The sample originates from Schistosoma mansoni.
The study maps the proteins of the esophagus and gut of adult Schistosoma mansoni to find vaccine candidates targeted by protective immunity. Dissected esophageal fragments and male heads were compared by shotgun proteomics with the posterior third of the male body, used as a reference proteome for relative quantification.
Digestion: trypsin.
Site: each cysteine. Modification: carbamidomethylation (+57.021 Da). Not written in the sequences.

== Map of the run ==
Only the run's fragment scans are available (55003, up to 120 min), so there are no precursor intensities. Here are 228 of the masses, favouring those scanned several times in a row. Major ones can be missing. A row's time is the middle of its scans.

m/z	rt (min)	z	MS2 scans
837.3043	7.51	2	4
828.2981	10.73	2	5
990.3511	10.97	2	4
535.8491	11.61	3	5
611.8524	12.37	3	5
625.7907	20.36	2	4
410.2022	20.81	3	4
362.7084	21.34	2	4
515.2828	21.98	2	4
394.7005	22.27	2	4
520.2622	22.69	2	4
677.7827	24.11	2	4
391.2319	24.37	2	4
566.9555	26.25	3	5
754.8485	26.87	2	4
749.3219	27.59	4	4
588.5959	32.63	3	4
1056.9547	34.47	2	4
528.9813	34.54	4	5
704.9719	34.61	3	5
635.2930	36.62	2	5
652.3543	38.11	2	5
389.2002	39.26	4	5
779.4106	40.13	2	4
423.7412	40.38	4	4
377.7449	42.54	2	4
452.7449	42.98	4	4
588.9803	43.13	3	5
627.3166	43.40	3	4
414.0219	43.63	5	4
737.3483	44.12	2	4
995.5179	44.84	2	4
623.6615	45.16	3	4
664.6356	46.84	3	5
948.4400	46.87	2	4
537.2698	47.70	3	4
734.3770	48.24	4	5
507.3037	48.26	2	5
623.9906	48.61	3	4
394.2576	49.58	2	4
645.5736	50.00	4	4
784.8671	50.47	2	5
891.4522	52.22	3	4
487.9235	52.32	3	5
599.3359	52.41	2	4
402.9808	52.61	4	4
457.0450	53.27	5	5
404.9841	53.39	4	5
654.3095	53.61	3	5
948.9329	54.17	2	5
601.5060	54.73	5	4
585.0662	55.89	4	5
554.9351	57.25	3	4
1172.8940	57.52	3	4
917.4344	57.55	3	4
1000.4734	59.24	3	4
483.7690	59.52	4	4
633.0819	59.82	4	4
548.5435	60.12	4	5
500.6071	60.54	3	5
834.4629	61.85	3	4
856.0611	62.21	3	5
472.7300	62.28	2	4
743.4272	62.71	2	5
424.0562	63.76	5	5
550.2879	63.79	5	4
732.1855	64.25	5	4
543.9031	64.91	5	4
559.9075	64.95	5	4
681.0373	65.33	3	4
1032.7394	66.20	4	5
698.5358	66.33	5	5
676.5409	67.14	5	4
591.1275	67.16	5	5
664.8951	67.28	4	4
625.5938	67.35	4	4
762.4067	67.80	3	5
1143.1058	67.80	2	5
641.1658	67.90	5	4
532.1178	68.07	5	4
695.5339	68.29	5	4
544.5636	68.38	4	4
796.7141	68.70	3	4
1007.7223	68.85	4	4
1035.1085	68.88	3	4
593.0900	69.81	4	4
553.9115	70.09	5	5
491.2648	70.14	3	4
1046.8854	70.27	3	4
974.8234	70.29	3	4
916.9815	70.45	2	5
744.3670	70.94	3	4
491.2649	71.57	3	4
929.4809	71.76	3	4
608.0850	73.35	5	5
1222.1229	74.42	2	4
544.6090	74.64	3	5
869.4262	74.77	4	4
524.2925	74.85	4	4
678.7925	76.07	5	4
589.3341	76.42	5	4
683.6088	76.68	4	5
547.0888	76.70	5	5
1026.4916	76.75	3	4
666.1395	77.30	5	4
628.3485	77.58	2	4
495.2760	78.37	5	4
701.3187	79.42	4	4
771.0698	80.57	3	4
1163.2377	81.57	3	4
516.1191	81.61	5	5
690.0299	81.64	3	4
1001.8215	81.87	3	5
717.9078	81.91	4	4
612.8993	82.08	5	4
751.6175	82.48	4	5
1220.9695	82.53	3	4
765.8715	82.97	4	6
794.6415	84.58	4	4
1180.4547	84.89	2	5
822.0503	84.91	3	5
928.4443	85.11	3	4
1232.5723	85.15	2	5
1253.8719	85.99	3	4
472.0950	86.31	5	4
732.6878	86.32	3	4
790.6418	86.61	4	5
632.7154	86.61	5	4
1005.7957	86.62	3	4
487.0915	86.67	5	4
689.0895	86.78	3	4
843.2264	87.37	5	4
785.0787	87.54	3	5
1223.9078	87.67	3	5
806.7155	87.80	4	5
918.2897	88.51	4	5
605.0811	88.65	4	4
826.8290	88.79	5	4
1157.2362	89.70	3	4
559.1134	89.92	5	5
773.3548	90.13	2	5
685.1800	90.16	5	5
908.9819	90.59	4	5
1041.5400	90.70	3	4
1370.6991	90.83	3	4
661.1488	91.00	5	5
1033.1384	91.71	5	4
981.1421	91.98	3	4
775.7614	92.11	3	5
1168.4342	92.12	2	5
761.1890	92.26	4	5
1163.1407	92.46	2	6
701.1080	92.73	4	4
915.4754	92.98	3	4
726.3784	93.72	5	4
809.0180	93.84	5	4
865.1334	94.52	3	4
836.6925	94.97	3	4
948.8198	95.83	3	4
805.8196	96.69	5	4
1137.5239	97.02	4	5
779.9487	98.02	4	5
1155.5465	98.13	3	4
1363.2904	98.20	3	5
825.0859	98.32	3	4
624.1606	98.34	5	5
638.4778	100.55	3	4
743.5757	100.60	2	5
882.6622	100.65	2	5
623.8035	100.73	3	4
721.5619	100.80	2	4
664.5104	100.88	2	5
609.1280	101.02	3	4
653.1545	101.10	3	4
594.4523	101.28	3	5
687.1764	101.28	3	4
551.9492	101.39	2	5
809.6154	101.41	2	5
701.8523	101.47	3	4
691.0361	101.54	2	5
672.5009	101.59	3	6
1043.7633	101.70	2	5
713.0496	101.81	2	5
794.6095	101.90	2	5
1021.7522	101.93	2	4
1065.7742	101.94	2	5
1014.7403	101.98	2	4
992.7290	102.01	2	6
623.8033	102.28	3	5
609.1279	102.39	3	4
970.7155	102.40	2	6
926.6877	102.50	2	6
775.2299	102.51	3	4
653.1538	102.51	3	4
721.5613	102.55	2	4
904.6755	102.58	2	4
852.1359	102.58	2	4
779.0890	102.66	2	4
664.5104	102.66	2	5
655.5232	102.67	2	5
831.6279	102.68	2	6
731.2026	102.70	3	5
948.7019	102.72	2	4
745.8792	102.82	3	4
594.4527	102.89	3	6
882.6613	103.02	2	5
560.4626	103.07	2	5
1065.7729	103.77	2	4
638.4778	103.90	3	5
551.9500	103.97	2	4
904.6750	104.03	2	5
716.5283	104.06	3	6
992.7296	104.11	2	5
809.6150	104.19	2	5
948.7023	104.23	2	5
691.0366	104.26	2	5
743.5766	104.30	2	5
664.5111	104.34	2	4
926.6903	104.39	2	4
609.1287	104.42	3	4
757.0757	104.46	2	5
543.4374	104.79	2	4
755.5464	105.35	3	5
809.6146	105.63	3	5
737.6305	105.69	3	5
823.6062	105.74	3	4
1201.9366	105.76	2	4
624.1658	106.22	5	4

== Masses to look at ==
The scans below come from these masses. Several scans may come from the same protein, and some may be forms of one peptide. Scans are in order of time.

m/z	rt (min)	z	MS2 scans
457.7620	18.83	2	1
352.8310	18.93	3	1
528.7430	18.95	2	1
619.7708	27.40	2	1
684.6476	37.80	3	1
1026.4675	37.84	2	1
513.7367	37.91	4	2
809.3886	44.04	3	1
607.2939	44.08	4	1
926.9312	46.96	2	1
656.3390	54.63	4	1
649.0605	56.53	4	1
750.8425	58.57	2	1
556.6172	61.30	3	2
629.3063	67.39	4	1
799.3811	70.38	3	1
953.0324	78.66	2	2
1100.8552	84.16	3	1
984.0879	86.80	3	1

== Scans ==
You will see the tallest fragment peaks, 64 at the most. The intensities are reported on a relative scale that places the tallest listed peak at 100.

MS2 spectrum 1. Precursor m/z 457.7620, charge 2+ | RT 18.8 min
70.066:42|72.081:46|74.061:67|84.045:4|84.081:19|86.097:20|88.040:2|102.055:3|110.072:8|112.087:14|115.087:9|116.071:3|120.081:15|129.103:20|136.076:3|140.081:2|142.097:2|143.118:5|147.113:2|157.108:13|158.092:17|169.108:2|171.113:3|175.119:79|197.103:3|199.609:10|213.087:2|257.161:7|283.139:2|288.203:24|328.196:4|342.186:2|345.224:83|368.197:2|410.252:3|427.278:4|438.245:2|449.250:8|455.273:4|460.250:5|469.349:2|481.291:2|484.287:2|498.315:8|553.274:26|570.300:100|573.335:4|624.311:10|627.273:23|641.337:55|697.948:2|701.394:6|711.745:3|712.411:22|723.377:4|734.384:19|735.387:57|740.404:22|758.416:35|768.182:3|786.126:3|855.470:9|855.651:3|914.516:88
Matched peaks: {"175.119": "y1 +R", "345.224": "y3 +AV", "460.250": "y4 +D", "573.335": "y5 +I", "701.394": "y6 +Q", "758.416": "y7 +G", "342.186": "b3 +RGQ", "455.273": "b4 +I", "570.300": "b5 +D", "641.337": "b6 +A", "740.404": "b7 +V", "157.108": "y1-H2O", "158.092": "y1-NH3", "257.161": "y2-NH3", "328.196": "y3-NH3", "197.103": "b2-NH3", "438.245": "b4-NH3", "553.274": "b5-NH3", "624.311": "b6-NH3", "723.377": "b7-NH3", "427.278": "a4", "712.411": "a7", "449.250": "parent-NH3^2", "914.516": "parent", "143.118": "internal AV-CO", "171.113": "internal AV", "72.081": "imm(V)", "84.045": "imm(Q-NH3)", "86.097": "imm(L/I)", "88.040": "imm(D)", "112.087": "imm(R-NH3)"}
Candidate sequences:
* RGQIDAVR: secure, 99%
Source protein: Snf7-like protein (Bc-2) (Putative breast adenocarcinoma marker) (A0A5K4FDX5)

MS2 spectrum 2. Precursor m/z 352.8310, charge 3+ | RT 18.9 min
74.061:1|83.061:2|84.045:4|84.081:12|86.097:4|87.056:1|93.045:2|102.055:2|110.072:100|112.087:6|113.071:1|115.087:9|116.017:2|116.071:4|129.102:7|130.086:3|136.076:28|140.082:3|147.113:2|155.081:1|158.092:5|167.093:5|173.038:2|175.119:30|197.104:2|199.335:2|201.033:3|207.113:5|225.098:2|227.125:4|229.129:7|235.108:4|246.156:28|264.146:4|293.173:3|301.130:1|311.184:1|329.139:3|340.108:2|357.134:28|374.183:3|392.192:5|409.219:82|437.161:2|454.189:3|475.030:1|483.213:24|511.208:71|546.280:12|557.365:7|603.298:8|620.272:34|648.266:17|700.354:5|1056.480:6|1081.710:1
Matched peaks: {"175.119": "y1 +R", "409.219": "y3 +FS", "648.266": "b6", "158.092": "y1-NH3", "392.192": "y3-NH3", "155.081": "b2-H2O", "74.061": "a1", "620.272": "a6", "1056.480": "parent", "86.097": "imm(L/I)", "112.087": "imm(R-NH3)"}
Candidate sequences:
* TAICSDFSR: favoured, 75%
Source protein: Zinc finger CCCH domain-containing protein 3 (G4M0Z6), if the peptide is right

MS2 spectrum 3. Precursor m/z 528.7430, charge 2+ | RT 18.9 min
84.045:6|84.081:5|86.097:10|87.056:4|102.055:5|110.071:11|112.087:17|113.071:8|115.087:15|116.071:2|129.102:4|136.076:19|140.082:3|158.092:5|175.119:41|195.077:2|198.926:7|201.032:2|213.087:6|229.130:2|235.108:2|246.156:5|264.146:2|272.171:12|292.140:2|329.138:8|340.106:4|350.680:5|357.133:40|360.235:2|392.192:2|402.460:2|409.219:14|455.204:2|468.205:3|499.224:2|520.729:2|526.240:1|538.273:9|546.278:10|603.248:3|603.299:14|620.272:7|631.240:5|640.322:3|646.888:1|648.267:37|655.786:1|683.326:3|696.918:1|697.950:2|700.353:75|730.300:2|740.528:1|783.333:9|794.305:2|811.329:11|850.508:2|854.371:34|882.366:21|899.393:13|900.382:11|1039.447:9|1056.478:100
Matched peaks: {"175.119": "y1 +R", "409.219": "y3 +FS", "648.267": "b6", "882.366": "b8 +FS", "158.092": "y1-NH3", "392.192": "y3-NH3", "620.272": "a6", "854.371": "a8", "1056.478": "parent", "86.097": "imm(L/I)", "112.087": "imm(R-NH3)"}
Candidate sequences:
* TAICSDFSR: outside chance, 25%
Source protein: Zinc finger CCCH domain-containing protein 3 (G4M0Z6), if the peptide is right

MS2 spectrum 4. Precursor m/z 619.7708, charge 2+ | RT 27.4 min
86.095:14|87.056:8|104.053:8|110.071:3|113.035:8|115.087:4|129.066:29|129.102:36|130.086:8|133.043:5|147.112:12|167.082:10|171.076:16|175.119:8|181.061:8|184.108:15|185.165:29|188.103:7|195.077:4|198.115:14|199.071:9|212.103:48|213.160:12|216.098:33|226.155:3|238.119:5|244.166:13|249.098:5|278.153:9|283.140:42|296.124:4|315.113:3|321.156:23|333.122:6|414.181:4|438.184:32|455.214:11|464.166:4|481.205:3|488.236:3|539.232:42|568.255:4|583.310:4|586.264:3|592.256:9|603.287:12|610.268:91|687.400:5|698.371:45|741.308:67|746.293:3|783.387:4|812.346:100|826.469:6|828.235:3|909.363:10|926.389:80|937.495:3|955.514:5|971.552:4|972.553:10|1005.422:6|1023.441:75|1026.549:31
Matched peaks: {"147.112": "y1 +K", "278.153": "y2 +M", "438.184": "y3 +C", "539.232": "y4 +T", "610.268": "y5 +A", "741.308": "y6 +M", "812.346": "y7 +A", "926.389": "y8 +N", "1023.441": "y9 +P", "216.098": "b2 +TN", "129.102": "y1-H2O", "130.086": "y1-NH3", "592.256": "y5-H2O", "909.363": "y8-NH3", "1005.422": "y9-H2O", "199.071": "b2-NH3", "296.124": "b3-NH3", "481.205": "b5-NH3", "188.103": "a2", "184.108": "internal NP-CO", "212.103": "internal NP", "283.140": "internal PNA", "315.113": "internal ATC-H2O", "333.122": "internal ATC", "414.181": "internal PNAM", "464.166": "internal MATC", "586.264": "internal PNAMAT", "87.056": "imm(N)", "104.053": "imm(M)", "133.043": "imm(C(cam))"}
Candidate sequences:
* TNPNAMATCMK: secure, 99%
Source protein: phosphoenolpyruvate carboxykinase (GTP) (G4V721)

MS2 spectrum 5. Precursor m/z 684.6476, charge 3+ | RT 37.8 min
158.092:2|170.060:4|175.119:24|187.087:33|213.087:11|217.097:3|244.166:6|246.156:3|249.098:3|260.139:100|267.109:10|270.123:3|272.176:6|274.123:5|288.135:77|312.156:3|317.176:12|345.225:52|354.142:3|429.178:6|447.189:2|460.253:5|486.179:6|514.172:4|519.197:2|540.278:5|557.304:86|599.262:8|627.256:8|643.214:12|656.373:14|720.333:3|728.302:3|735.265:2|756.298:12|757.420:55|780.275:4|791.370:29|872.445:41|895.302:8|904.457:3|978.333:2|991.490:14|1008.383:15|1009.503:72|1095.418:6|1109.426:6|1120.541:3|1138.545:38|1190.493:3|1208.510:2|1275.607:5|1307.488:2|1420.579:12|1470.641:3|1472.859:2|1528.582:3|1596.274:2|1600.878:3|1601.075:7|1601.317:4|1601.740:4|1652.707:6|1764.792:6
Matched peaks: {"175.119": "y1 +R", "246.156": "y2 +A", "345.225": "y3 +V", "460.253": "y4 +D", "557.304": "y5 +P", "656.373": "y6 +V", "757.420": "y7 +T", "872.445": "y8 +D", "1009.503": "y9 +H", "1138.545": "y10 +E", "1275.607": "y11 +H", "1764.792": "y15", "288.135": "b2 +TW", "158.092": "y1-NH3", "540.278": "y5-NH3", "991.490": "y9-H2O", "1120.541": "y10-H2O", "270.123": "b2-H2O", "260.139": "a2", "213.087": "internal PD", "249.098": "internal EH-H2O", "267.109": "internal EH", "274.123": "internal IC", "312.156": "internal VPD", "354.142": "internal SEH", "514.172": "internal CSEH", "519.197": "internal HEHD"}
Candidate sequences:
* TWICSEHEHDTVPDVAR: secure, 98%
Source protein: phosphoenolpyruvate carboxykinase (GTP) (G4V721)

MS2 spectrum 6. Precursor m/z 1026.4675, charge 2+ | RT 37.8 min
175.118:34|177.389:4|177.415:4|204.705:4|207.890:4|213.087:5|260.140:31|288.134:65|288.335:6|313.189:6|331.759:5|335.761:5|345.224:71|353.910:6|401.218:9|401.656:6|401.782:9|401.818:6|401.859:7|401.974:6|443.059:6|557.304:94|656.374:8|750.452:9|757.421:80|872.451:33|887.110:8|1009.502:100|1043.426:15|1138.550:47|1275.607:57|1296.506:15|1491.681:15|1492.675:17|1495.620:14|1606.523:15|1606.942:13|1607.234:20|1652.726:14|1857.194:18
Same neutral mass as scan 5, at another charge and at about the same time. The peaks in common include that scan's y3, y5, y6, y7, y8, y9, y10 and y11.
Matched peaks: {"175.118": "y1 +R", "345.224": "y3 +VA", "557.304": "y5 +PD", "656.374": "y6 +V", "757.421": "y7 +T", "872.451": "y8 +D", "1009.502": "y9 +H", "1138.550": "y10 +E", "1275.607": "y11 +H", "1491.681": "y13 +SE", "288.134": "b2 +TW", "401.218": "b3 +I", "1043.426": "b8", "1495.620": "b12", "260.140": "a2", "213.087": "internal PD", "1492.675": "y13 13C"}
Candidate sequences:
* TWICSEHEHDTVPDVAR: secure, 99%
Source protein: phosphoenolpyruvate carboxykinase (GTP) (G4V721)

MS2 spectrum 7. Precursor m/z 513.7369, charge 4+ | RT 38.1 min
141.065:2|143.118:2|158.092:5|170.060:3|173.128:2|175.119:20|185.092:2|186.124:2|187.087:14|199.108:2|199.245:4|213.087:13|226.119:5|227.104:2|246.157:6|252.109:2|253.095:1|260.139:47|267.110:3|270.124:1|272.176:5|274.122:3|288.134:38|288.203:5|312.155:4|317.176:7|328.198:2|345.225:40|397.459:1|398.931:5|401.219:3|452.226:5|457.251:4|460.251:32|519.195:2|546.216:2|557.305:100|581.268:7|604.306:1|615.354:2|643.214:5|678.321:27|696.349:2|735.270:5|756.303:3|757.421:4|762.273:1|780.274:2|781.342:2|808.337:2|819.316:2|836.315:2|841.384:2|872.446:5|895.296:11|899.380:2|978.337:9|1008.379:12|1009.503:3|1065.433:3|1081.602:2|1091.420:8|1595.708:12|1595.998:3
Same neutral mass as scan 6, at another charge and at about the same time. Recurring here: that scan's b2, b3, y1, y3, y5, y7, y8 and y9.
Matched peaks: {"175.119": "y1 +R", "246.157": "y2 +A", "345.225": "y3 +V", "460.251": "y4 +D", "557.305": "y5 +P", "757.421": "y7 +TV", "872.446": "y8 +D", "1009.503": "y9 +H", "288.134": "b2 +TW", "401.219": "b3 +I", "158.092": "y1-NH3", "328.198": "y3-NH3", "270.124": "b2-H2O", "260.139": "a2", "185.092": "internal PD-CO", "213.087": "internal PD", "253.095": "internal HD", "267.110": "internal EH", "274.122": "internal IC", "312.155": "internal VPD", "519.195": "internal HEHD"}
Candidate sequences:
* TWICSEHEHDTVPDVAR: secure, 99%
Source protein: phosphoenolpyruvate carboxykinase (GTP) (G4V721)
Probable co-eluting peptide: MLNHSLYPENYR [z=3] - y3 452.226, y4 581.268, y5 678.321, b6 696.349, y6 841.384

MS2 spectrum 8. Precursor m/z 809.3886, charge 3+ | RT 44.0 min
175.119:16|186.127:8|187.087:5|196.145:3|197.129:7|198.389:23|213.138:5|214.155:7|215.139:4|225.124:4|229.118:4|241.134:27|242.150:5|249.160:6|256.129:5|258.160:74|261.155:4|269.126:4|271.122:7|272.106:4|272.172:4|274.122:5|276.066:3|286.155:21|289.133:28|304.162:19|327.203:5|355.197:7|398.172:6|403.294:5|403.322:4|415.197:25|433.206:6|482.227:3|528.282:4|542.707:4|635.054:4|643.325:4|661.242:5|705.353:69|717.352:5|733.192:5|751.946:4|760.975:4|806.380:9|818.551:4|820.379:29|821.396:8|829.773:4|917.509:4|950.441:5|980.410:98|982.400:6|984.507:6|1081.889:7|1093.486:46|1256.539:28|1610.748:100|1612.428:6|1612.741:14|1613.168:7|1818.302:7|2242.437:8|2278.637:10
Matched peaks: {"175.119": "y1 +R", "304.162": "y2 +E", "433.206": "y3 +E", "705.353": "y6 +GSK", "820.379": "y7 +D", "980.410": "y8 +C", "1093.486": "y9 +I", "1610.748": "y14", "286.155": "b2 +WV", "415.197": "b3 +E", "528.282": "b4 +I", "258.160": "a2", "229.118": "internal VE", "256.129": "internal PTG", "274.122": "internal IC", "276.066": "internal CD", "289.133": "internal CK", "327.203": "internal KPT", "355.197": "internal PTGV"}
Candidate sequences:
* WVEICKPTGVYICDGSKEER: secure, 99%
Source protein: phosphoenolpyruvate carboxykinase (GTP) (G4V721)

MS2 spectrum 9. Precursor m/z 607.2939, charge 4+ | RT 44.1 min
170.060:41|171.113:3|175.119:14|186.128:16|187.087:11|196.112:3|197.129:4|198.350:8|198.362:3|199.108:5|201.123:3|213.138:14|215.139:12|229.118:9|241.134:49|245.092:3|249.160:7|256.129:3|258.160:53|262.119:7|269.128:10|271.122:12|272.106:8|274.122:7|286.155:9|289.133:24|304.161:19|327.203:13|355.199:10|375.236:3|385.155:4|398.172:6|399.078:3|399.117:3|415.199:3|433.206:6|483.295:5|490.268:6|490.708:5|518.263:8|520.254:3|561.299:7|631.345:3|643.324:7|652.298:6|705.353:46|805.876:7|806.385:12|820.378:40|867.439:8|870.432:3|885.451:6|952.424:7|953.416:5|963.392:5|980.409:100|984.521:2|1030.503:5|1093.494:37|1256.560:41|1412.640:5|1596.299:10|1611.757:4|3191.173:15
The same neutral mass as scan 8, in a different charge state and at about the same time. Recurring here: scan 8's b3, y1, y2, y3, y6, y7, y8 and y9.
Matched peaks: {"175.119": "y1 +R", "304.161": "y2 +E", "433.206": "y3 +E", "561.299": "y4 +K", "705.353": "y6 +GS", "820.378": "y7 +D", "980.409": "y8 +C", "490.708": "y8^2", "1093.494": "y9 +I", "1256.560": "y10 +Y", "1412.640": "y12 +GV", "805.876": "y14^2 +PT", "286.155": "b2 +WV", "415.199": "b3 +E", "963.392": "y8-NH3", "258.160": "a2", "171.113": "internal PT-CO", "199.108": "internal PT", "201.123": "internal VE-CO", "229.118": "internal VE", "256.129": "internal PTG", "274.122": "internal IC", "289.133": "internal CK", "327.203": "internal KPT", "355.199": "internal PTGV", "518.263": "internal PTGVY", "631.345": "internal PTGVYI"}
Candidate sequences:
* WVEICKPTGVYICDGSKEER: secure, 99%
Source protein: phosphoenolpyruvate carboxykinase (GTP) (G4V721)

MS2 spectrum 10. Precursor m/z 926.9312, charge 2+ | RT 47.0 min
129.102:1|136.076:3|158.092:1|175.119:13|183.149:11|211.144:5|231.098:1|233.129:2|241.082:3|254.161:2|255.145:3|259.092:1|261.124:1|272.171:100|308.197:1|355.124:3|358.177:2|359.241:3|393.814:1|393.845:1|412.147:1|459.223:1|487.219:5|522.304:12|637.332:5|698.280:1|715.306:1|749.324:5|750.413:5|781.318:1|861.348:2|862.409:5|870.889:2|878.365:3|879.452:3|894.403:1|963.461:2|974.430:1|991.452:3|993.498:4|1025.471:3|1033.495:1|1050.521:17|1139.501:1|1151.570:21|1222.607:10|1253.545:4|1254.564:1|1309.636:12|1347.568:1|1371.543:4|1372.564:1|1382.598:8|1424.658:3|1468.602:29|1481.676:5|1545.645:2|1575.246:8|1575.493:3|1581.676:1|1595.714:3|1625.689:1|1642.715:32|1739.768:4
Matched peaks: {"175.119": "y1 +R", "272.171": "y2 +P", "749.324": "y6", "862.409": "y7 +I", "1025.471": "y8 +Y", "1382.598": "y11 +ENN", "1642.715": "y13 +PY", "1739.768": "y14 +P", "211.144": "b2 +LP", "308.197": "b3 +P", "991.452": "b8", "1581.676": "b13", "158.092": "y1-NH3", "254.161": "y2-H2O", "255.145": "y2-NH3", "1625.689": "y13-NH3", "974.430": "b8-NH3", "183.149": "a2", "963.461": "a8", "233.129": "internal PY-CO", "261.124": "internal PY", "358.177": "internal PPY", "487.219": "internal PPYE", "715.306": "internal PPYENN", "781.318": "internal PYENNY", "136.076": "imm(Y)"}
Candidate sequences:
* LPPYENNYITCTDPR: secure, 99%
Source protein: phosphoenolpyruvate carboxykinase (GTP) (G4V721)

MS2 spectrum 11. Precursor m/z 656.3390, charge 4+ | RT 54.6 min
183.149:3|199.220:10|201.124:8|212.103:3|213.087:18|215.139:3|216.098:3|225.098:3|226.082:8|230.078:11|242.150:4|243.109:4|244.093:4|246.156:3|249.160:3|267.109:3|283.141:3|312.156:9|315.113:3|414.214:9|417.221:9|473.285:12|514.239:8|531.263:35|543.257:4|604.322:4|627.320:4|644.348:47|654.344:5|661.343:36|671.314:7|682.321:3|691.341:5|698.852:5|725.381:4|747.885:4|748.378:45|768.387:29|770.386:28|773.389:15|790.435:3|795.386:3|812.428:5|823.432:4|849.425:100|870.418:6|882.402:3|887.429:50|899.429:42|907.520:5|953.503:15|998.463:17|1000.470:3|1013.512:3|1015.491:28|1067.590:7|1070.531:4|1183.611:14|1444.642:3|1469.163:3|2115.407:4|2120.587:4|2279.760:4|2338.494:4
Matched peaks: {"417.221": "y3 +NQR", "531.263": "y4 +N", "644.348": "y5 +L", "773.389": "y6 +E", "887.429": "y7 +N", "1015.491": "y8 +Q", "414.214": "b3 +YLH", "543.257": "b4 +E", "671.314": "b5 +Q", "770.386": "b6 +V", "1070.531": "b9 +GKD", "1183.611": "b10 +L", "747.885": "b13^2 +PDV", "514.239": "y4-NH3", "627.320": "y5-NH3", "998.463": "y8-NH3", "768.387": "y13-NH3^2", "249.160": "a2", "213.087": "internal PD", "216.098": "internal NE-CO", "226.082": "internal NE-H2O", "242.150": "internal IQ", "243.109": "internal QN", "244.093": "internal NE", "267.109": "internal HE", "312.156": "internal PDV"}
Candidate sequences:
* YLHEQVGKDLPDVIQNELNNQR: secure, 99%
Source protein: phosphoenolpyruvate carboxykinase (GTP) (G4V721)

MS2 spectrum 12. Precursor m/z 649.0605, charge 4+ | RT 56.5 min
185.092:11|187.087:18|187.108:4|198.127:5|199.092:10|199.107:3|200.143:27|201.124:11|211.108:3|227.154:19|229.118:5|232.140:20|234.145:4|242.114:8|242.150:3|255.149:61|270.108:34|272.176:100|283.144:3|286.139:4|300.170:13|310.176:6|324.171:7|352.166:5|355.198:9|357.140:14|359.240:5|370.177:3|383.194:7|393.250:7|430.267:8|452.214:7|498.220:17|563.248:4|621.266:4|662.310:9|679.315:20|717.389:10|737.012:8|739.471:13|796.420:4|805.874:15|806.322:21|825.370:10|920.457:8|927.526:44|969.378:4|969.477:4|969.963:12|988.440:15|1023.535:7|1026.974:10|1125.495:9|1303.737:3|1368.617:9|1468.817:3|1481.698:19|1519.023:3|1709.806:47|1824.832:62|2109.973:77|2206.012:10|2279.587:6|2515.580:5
Matched peaks: {"232.140": "y2 +GR", "806.322": "y7", "969.378": "y8 +Y", "1125.495": "y9 +R", "563.248": "y9^2", "1368.617": "y11 +KD", "1481.698": "y12 +I", "805.874": "y13^2 +E", "1709.806": "y14 +V", "1824.832": "y15 +D", "969.477": "y16^2 +L", "1026.974": "y17^2 +D", "2109.973": "y18 +G", "300.170": "b2 +WI", "272.176": "a2", "185.092": "internal SP", "201.124": "internal IS", "229.118": "internal DL", "242.114": "internal SPG", "270.108": "internal PGD", "286.139": "internal GDL", "355.198": "internal ISPG", "357.140": "internal SPGD", "383.194": "internal PGDL", "498.220": "internal PGDLD"}
Candidate sequences:
* WISPGDLDVEIKDRYPGCMEGR: secure, 99%
Source protein: phosphoenolpyruvate carboxykinase (GTP) (G4V721)
Probable co-eluting peptide: HDQIGQIQVPLGSVDLAR [z=3] - y3 359.240, b6 679.315, y7 717.389, b8 920.457, y9 927.526

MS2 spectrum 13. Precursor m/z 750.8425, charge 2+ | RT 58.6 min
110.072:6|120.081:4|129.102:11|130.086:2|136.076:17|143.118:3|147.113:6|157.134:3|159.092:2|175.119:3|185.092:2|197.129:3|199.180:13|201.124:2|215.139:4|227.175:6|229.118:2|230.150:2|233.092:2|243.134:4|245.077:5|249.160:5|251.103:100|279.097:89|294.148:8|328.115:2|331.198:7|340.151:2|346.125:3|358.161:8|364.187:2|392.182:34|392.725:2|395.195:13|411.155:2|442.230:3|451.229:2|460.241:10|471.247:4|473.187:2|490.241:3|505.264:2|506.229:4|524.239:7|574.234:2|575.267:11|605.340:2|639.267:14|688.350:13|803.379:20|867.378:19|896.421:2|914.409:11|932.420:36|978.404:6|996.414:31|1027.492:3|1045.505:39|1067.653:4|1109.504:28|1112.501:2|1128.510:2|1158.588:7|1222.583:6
Matched peaks: {"147.113": "y1 +K", "294.148": "y2 +M[+15.9949]", "395.195": "y3 +T", "524.239": "y4 +E", "639.267": "y5 +D", "867.378": "y7 +DI", "996.414": "y8 +E", "1109.504": "y9 +L", "1222.583": "y10 +L", "279.097": "b2 +DY", "392.182": "b3 +L", "505.264": "b4 +L", "129.102": "y1-H2O", "130.086": "y1-NH3", "230.150": "y2-CH4SO", "331.198": "y3-CH4SO", "460.241": "y4-CH4SO", "506.229": "y4-H2O", "575.267": "y5-CH4SO", "688.350": "y6-CH4SO", "803.379": "y7-CH4SO", "932.420": "y8-CH4SO", "978.404": "y8-H2O", "1045.505": "y9-CH4SO", "1158.588": "y10-CH4SO", "251.103": "a2", "364.187": "a3", "199.180": "internal LL-CO", "201.124": "internal DI-CO", "215.139": "internal LE-CO", "227.175": "internal LL", "229.118": "internal DI", "243.134": "internal LE", "245.077": "internal ED", "328.115": "internal DET-H2O", "340.151": "internal LED-H2O", "346.125": "internal DET", "358.161": "internal LED", "471.247": "internal LLED", "473.187": "internal EDID", "136.076": "imm(Y)"}
Candidate sequences:
* DYLLEDIDETM[+15.9949]K: secure, 99%
Source protein: phosphoenolpyruvate carboxykinase (GTP) (G4V721)

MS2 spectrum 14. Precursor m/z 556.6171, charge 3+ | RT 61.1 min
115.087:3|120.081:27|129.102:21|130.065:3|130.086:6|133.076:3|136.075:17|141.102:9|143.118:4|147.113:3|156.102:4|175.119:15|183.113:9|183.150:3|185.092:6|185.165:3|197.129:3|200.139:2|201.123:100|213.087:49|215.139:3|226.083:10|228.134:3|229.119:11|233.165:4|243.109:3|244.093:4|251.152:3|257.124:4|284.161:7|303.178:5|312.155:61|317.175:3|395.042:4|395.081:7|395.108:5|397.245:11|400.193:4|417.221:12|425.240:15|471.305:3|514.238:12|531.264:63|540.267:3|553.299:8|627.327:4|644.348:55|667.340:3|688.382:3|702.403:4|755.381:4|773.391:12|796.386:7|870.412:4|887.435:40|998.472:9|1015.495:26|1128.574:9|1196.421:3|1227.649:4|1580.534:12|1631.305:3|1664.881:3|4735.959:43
Compared with scan 11, the neutral mass is about 954.50 Da lighter. Shared peaks include scan 11's y3, y4, y5, y6, y7 and y8. Shifted by that mass: scan 11's b10 to 229.119 (b2 here).
Matched peaks: {"175.119": "y1 +R", "303.178": "y2 +Q", "417.221": "y3 +N", "531.264": "y4 +N", "644.348": "y5 +L", "773.391": "y6 +E", "887.435": "y7 +N", "1015.495": "y8 +Q", "1128.574": "y9 +I", "1227.649": "y10 +V", "229.119": "b2 +DL", "540.267": "b5 +PDV", "400.193": "y3-NH3", "514.238": "y4-NH3", "627.327": "y5-NH3", "755.381": "y6-H2O", "870.412": "y7-NH3", "998.472": "y8-NH3", "201.123": "a2", "185.092": "internal PD-CO", "200.139": "internal LN-CO", "213.087": "internal PD", "226.083": "internal NE-H2O", "228.134": "internal LN", "243.109": "internal QN", "244.093": "internal NE", "312.155": "internal PDV", "425.240": "internal LPDV", "553.299": "internal PDVIQ", "667.340": "internal PDVIQN"}
Candidate sequences:
* DLPDVIQNELNNQR: secure, 99%
Source protein: phosphoenolpyruvate carboxykinase (GTP) (G4V721)

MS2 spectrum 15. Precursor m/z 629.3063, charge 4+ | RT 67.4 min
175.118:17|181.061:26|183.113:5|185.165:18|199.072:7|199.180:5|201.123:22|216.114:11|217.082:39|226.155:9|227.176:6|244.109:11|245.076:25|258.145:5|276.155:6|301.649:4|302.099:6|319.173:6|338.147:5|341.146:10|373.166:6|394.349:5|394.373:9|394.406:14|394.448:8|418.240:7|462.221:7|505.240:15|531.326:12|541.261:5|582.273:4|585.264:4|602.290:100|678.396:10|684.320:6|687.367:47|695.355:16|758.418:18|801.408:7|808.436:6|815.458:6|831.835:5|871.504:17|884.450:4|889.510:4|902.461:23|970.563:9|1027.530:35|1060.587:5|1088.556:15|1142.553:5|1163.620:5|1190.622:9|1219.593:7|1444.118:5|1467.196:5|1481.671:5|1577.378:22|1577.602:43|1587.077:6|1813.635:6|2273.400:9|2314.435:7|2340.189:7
Matched peaks: {"276.155": "y2 +EK", "462.221": "y4 +GE", "687.367": "y6 +PK", "801.408": "y7 +N", "902.461": "y8 +T", "1088.556": "y10 +SV", "1219.593": "y11 +M", "245.076": "b2 +DE", "302.099": "b3 +G", "258.145": "y2-H2O", "884.450": "y8-H2O", "217.082": "a2", "338.147": "internal AEH", "541.261": "internal PKGEE"}
Candidate sequences:
* DEGWLAEHMLIMSVTNPKGEEK: probable, 90%
Source protein: phosphoenolpyruvate carboxykinase (GTP) (G4V721)

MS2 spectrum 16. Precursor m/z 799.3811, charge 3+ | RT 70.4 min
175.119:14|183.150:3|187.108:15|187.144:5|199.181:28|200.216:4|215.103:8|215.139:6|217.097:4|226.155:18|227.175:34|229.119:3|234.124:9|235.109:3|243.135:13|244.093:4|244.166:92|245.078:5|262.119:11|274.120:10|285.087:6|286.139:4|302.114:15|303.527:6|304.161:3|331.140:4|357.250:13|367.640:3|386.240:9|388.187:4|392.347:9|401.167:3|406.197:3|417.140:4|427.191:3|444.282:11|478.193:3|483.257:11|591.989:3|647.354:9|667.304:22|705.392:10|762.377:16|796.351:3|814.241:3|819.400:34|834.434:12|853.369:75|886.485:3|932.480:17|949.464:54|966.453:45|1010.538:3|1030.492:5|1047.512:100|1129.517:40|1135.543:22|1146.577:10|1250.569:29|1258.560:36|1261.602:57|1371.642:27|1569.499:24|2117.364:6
Matched peaks: {"244.166": "y2 +PK", "357.250": "y3 +L", "444.282": "y4 +S", "705.392": "y6 +NF", "834.434": "y7 +E", "949.464": "y8 +D", "1135.543": "y9 +W", "1250.569": "y10 +D", "386.240": "b4", "647.354": "b6 +NF", "762.377": "b7 +D", "819.400": "b8 +G", "932.480": "b9 +L", "1047.512": "b10 +D", "1146.577": "b11 +V", "1261.602": "b12 +D", "226.155": "y2-H2O", "483.257": "b5-NH3", "1030.492": "b10-NH3", "187.108": "internal DV-CO", "215.103": "internal DV", "217.097": "internal FS-H2O", "229.119": "internal LD", "234.124": "internal NF-CO", "235.109": "internal FS", "244.093": "internal EN", "245.078": "internal DE", "262.119": "internal NF", "274.120": "internal DW-CO", "286.139": "internal DGL", "302.114": "internal DW", "401.167": "internal DGLD", "417.140": "internal DWD", "478.193": "internal ENFS"}
Candidate sequences:
* KGSINFDGLDVDWDENFSLPK: probable, 90%
Source protein: phosphoenolpyruvate carboxykinase (GTP) (G4V721)
Probable co-eluting peptide: LLLEYLGEAYEER [z=2] - y1 175.119, b2 227.175, y2 304.161, y5 667.304, y6 796.351, y7 853.369, y8 966.453, y9 1129.517, y10 1258.560, y11 1371.642

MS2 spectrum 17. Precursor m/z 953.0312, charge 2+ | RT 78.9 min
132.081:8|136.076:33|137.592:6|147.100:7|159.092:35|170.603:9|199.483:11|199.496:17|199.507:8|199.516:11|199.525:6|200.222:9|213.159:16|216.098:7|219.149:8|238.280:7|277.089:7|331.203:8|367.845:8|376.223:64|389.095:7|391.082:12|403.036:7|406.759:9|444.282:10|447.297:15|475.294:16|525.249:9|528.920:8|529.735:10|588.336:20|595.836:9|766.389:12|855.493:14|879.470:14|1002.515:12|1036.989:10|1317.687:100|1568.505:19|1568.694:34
Matched peaks: {"444.282": "y4", "588.336": "y6 +GS", "855.493": "y9 +GPI", "1317.687": "y13", "213.159": "b2 +VL", "376.223": "b3 +Y", "475.294": "b4 +V", "447.297": "a4", "136.076": "imm(Y)"}
Candidate sequences:
* VLYVIPFSMGPIGSPLSK: probable, 90%
Source protein: phosphoenolpyruvate carboxykinase (GTP) (G4V721)

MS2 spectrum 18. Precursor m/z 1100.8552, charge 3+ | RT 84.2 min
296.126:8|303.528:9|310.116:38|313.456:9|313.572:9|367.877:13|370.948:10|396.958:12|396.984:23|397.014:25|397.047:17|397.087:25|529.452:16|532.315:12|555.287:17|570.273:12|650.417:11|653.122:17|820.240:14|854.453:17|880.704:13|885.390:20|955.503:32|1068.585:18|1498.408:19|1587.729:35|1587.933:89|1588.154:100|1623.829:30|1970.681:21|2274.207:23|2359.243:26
Matched peaks: {"555.287": "y5", "854.453": "y7 +WL", "955.503": "y8 +T", "1068.585": "y9 +I", "1623.829": "y14", "310.116": "b3 +DGH", "570.273": "b5 +IF", "885.390": "b7 +WE"}
Candidate sequences:
* DGHIFWEGLEDQYSPDTEIITWLGDHVK: probable, 90%
Source protein: phosphoenolpyruvate carboxykinase (GTP) (G4V721)

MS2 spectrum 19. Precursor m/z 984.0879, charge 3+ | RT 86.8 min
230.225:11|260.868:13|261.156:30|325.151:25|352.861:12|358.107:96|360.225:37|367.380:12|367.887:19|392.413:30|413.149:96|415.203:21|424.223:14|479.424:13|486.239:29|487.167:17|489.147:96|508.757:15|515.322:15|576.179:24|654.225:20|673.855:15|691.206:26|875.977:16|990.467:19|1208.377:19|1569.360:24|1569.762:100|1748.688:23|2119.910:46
Matched peaks: {"261.156": "y2 +NK", "360.225": "y3 +V", "990.467": "y9", "358.107": "b3 +[-17.0265]-QDM", "489.147": "b4 +M", "576.179": "b5 +S", "691.206": "b6 +D"}
Candidate sequences:
* [-17.0265]-QDMMSDVIDDAIGDQDDIEDSEAVVNK: probable, 90%
Source protein: Snf7-like protein (Bc-2) (Putative breast adenocarcinoma marker) (A0A5K4FDX5)

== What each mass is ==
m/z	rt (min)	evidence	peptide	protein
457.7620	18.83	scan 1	RGQIDAVR	Snf7-like protein (Bc-2) (Putative breast adenocarcinoma marker) (A0A5K4FDX5)
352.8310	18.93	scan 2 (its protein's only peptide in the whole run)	TAICSDFSR (uncertain)	Zinc finger CCCH domain-containing protein 3 (G4M0Z6), if the peptide is right (rests on one peptide)
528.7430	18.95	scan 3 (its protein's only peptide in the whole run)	TAICSDFSR (only a guess)	Zinc finger CCCH domain-containing protein 3 (G4M0Z6), if the peptide is right (rests on one peptide)
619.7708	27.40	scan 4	TNPNAMATCMK	phosphoenolpyruvate carboxykinase (GTP) (G4V721)
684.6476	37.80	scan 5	TWICSEHEHDTVPDVAR	phosphoenolpyruvate carboxykinase (GTP) (G4V721)
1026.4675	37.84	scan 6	TWICSEHEHDTVPDVAR	phosphoenolpyruvate carboxykinase (GTP) (G4V721)
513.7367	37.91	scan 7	TWICSEHEHDTVPDVAR	phosphoenolpyruvate carboxykinase (GTP) (G4V721)
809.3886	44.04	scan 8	WVEICKPTGVYICDGSKEER	phosphoenolpyruvate carboxykinase (GTP) (G4V721)
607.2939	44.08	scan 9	WVEICKPTGVYICDGSKEER	phosphoenolpyruvate carboxykinase (GTP) (G4V721)
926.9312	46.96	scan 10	LPPYENNYITCTDPR	phosphoenolpyruvate carboxykinase (GTP) (G4V721)
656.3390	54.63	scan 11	YLHEQVGKDLPDVIQNELNNQR	phosphoenolpyruvate carboxykinase (GTP) (G4V721)
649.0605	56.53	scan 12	WISPGDLDVEIKDRYPGCMEGR	phosphoenolpyruvate carboxykinase (GTP) (G4V721)
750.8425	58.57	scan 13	DYLLEDIDETM[+15.9949]K	phosphoenolpyruvate carboxykinase (GTP) (G4V721)
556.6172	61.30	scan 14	DLPDVIQNELNNQR	phosphoenolpyruvate carboxykinase (GTP) (G4V721)
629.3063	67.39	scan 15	DEGWLAEHMLIMSVTNPKGEEK	phosphoenolpyruvate carboxykinase (GTP) (G4V721)
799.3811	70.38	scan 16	KGSINFDGLDVDWDENFSLPK	phosphoenolpyruvate carboxykinase (GTP) (G4V721)
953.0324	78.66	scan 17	VLYVIPFSMGPIGSPLSK	phosphoenolpyruvate carboxykinase (GTP) (G4V721)
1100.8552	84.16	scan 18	DGHIFWEGLEDQYSPDTEIITWLGDHVK	phosphoenolpyruvate carboxykinase (GTP) (G4V721)
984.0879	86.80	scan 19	[-17.0265]-QDMMSDVIDDAIGDQDDIEDSEAVVNK	Snf7-like protein (Bc-2) (Putative breast adenocarcinoma marker) (A0A5K4FDX5)

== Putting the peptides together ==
- Scans 1 and 19: 2 peptides of Snf7-like protein (Bc-2) (Putative breast adenocarcinoma marker) (A0A5K4FDX5). These scans cover residues 53-60 and 140-166 of its 237 residues.
- Scans 4, 5, 6, 7, 8, 9, 10, 11, 12, 13, 14, 15, 16, 17 and 18: 12 peptides of phosphoenolpyruvate carboxykinase (GTP) (G4V721). These scans cover residues 35-54, 70-84, 93-109, 118-157, 260-281, 346-356, 368-395 and 565-619 of its 626 residues.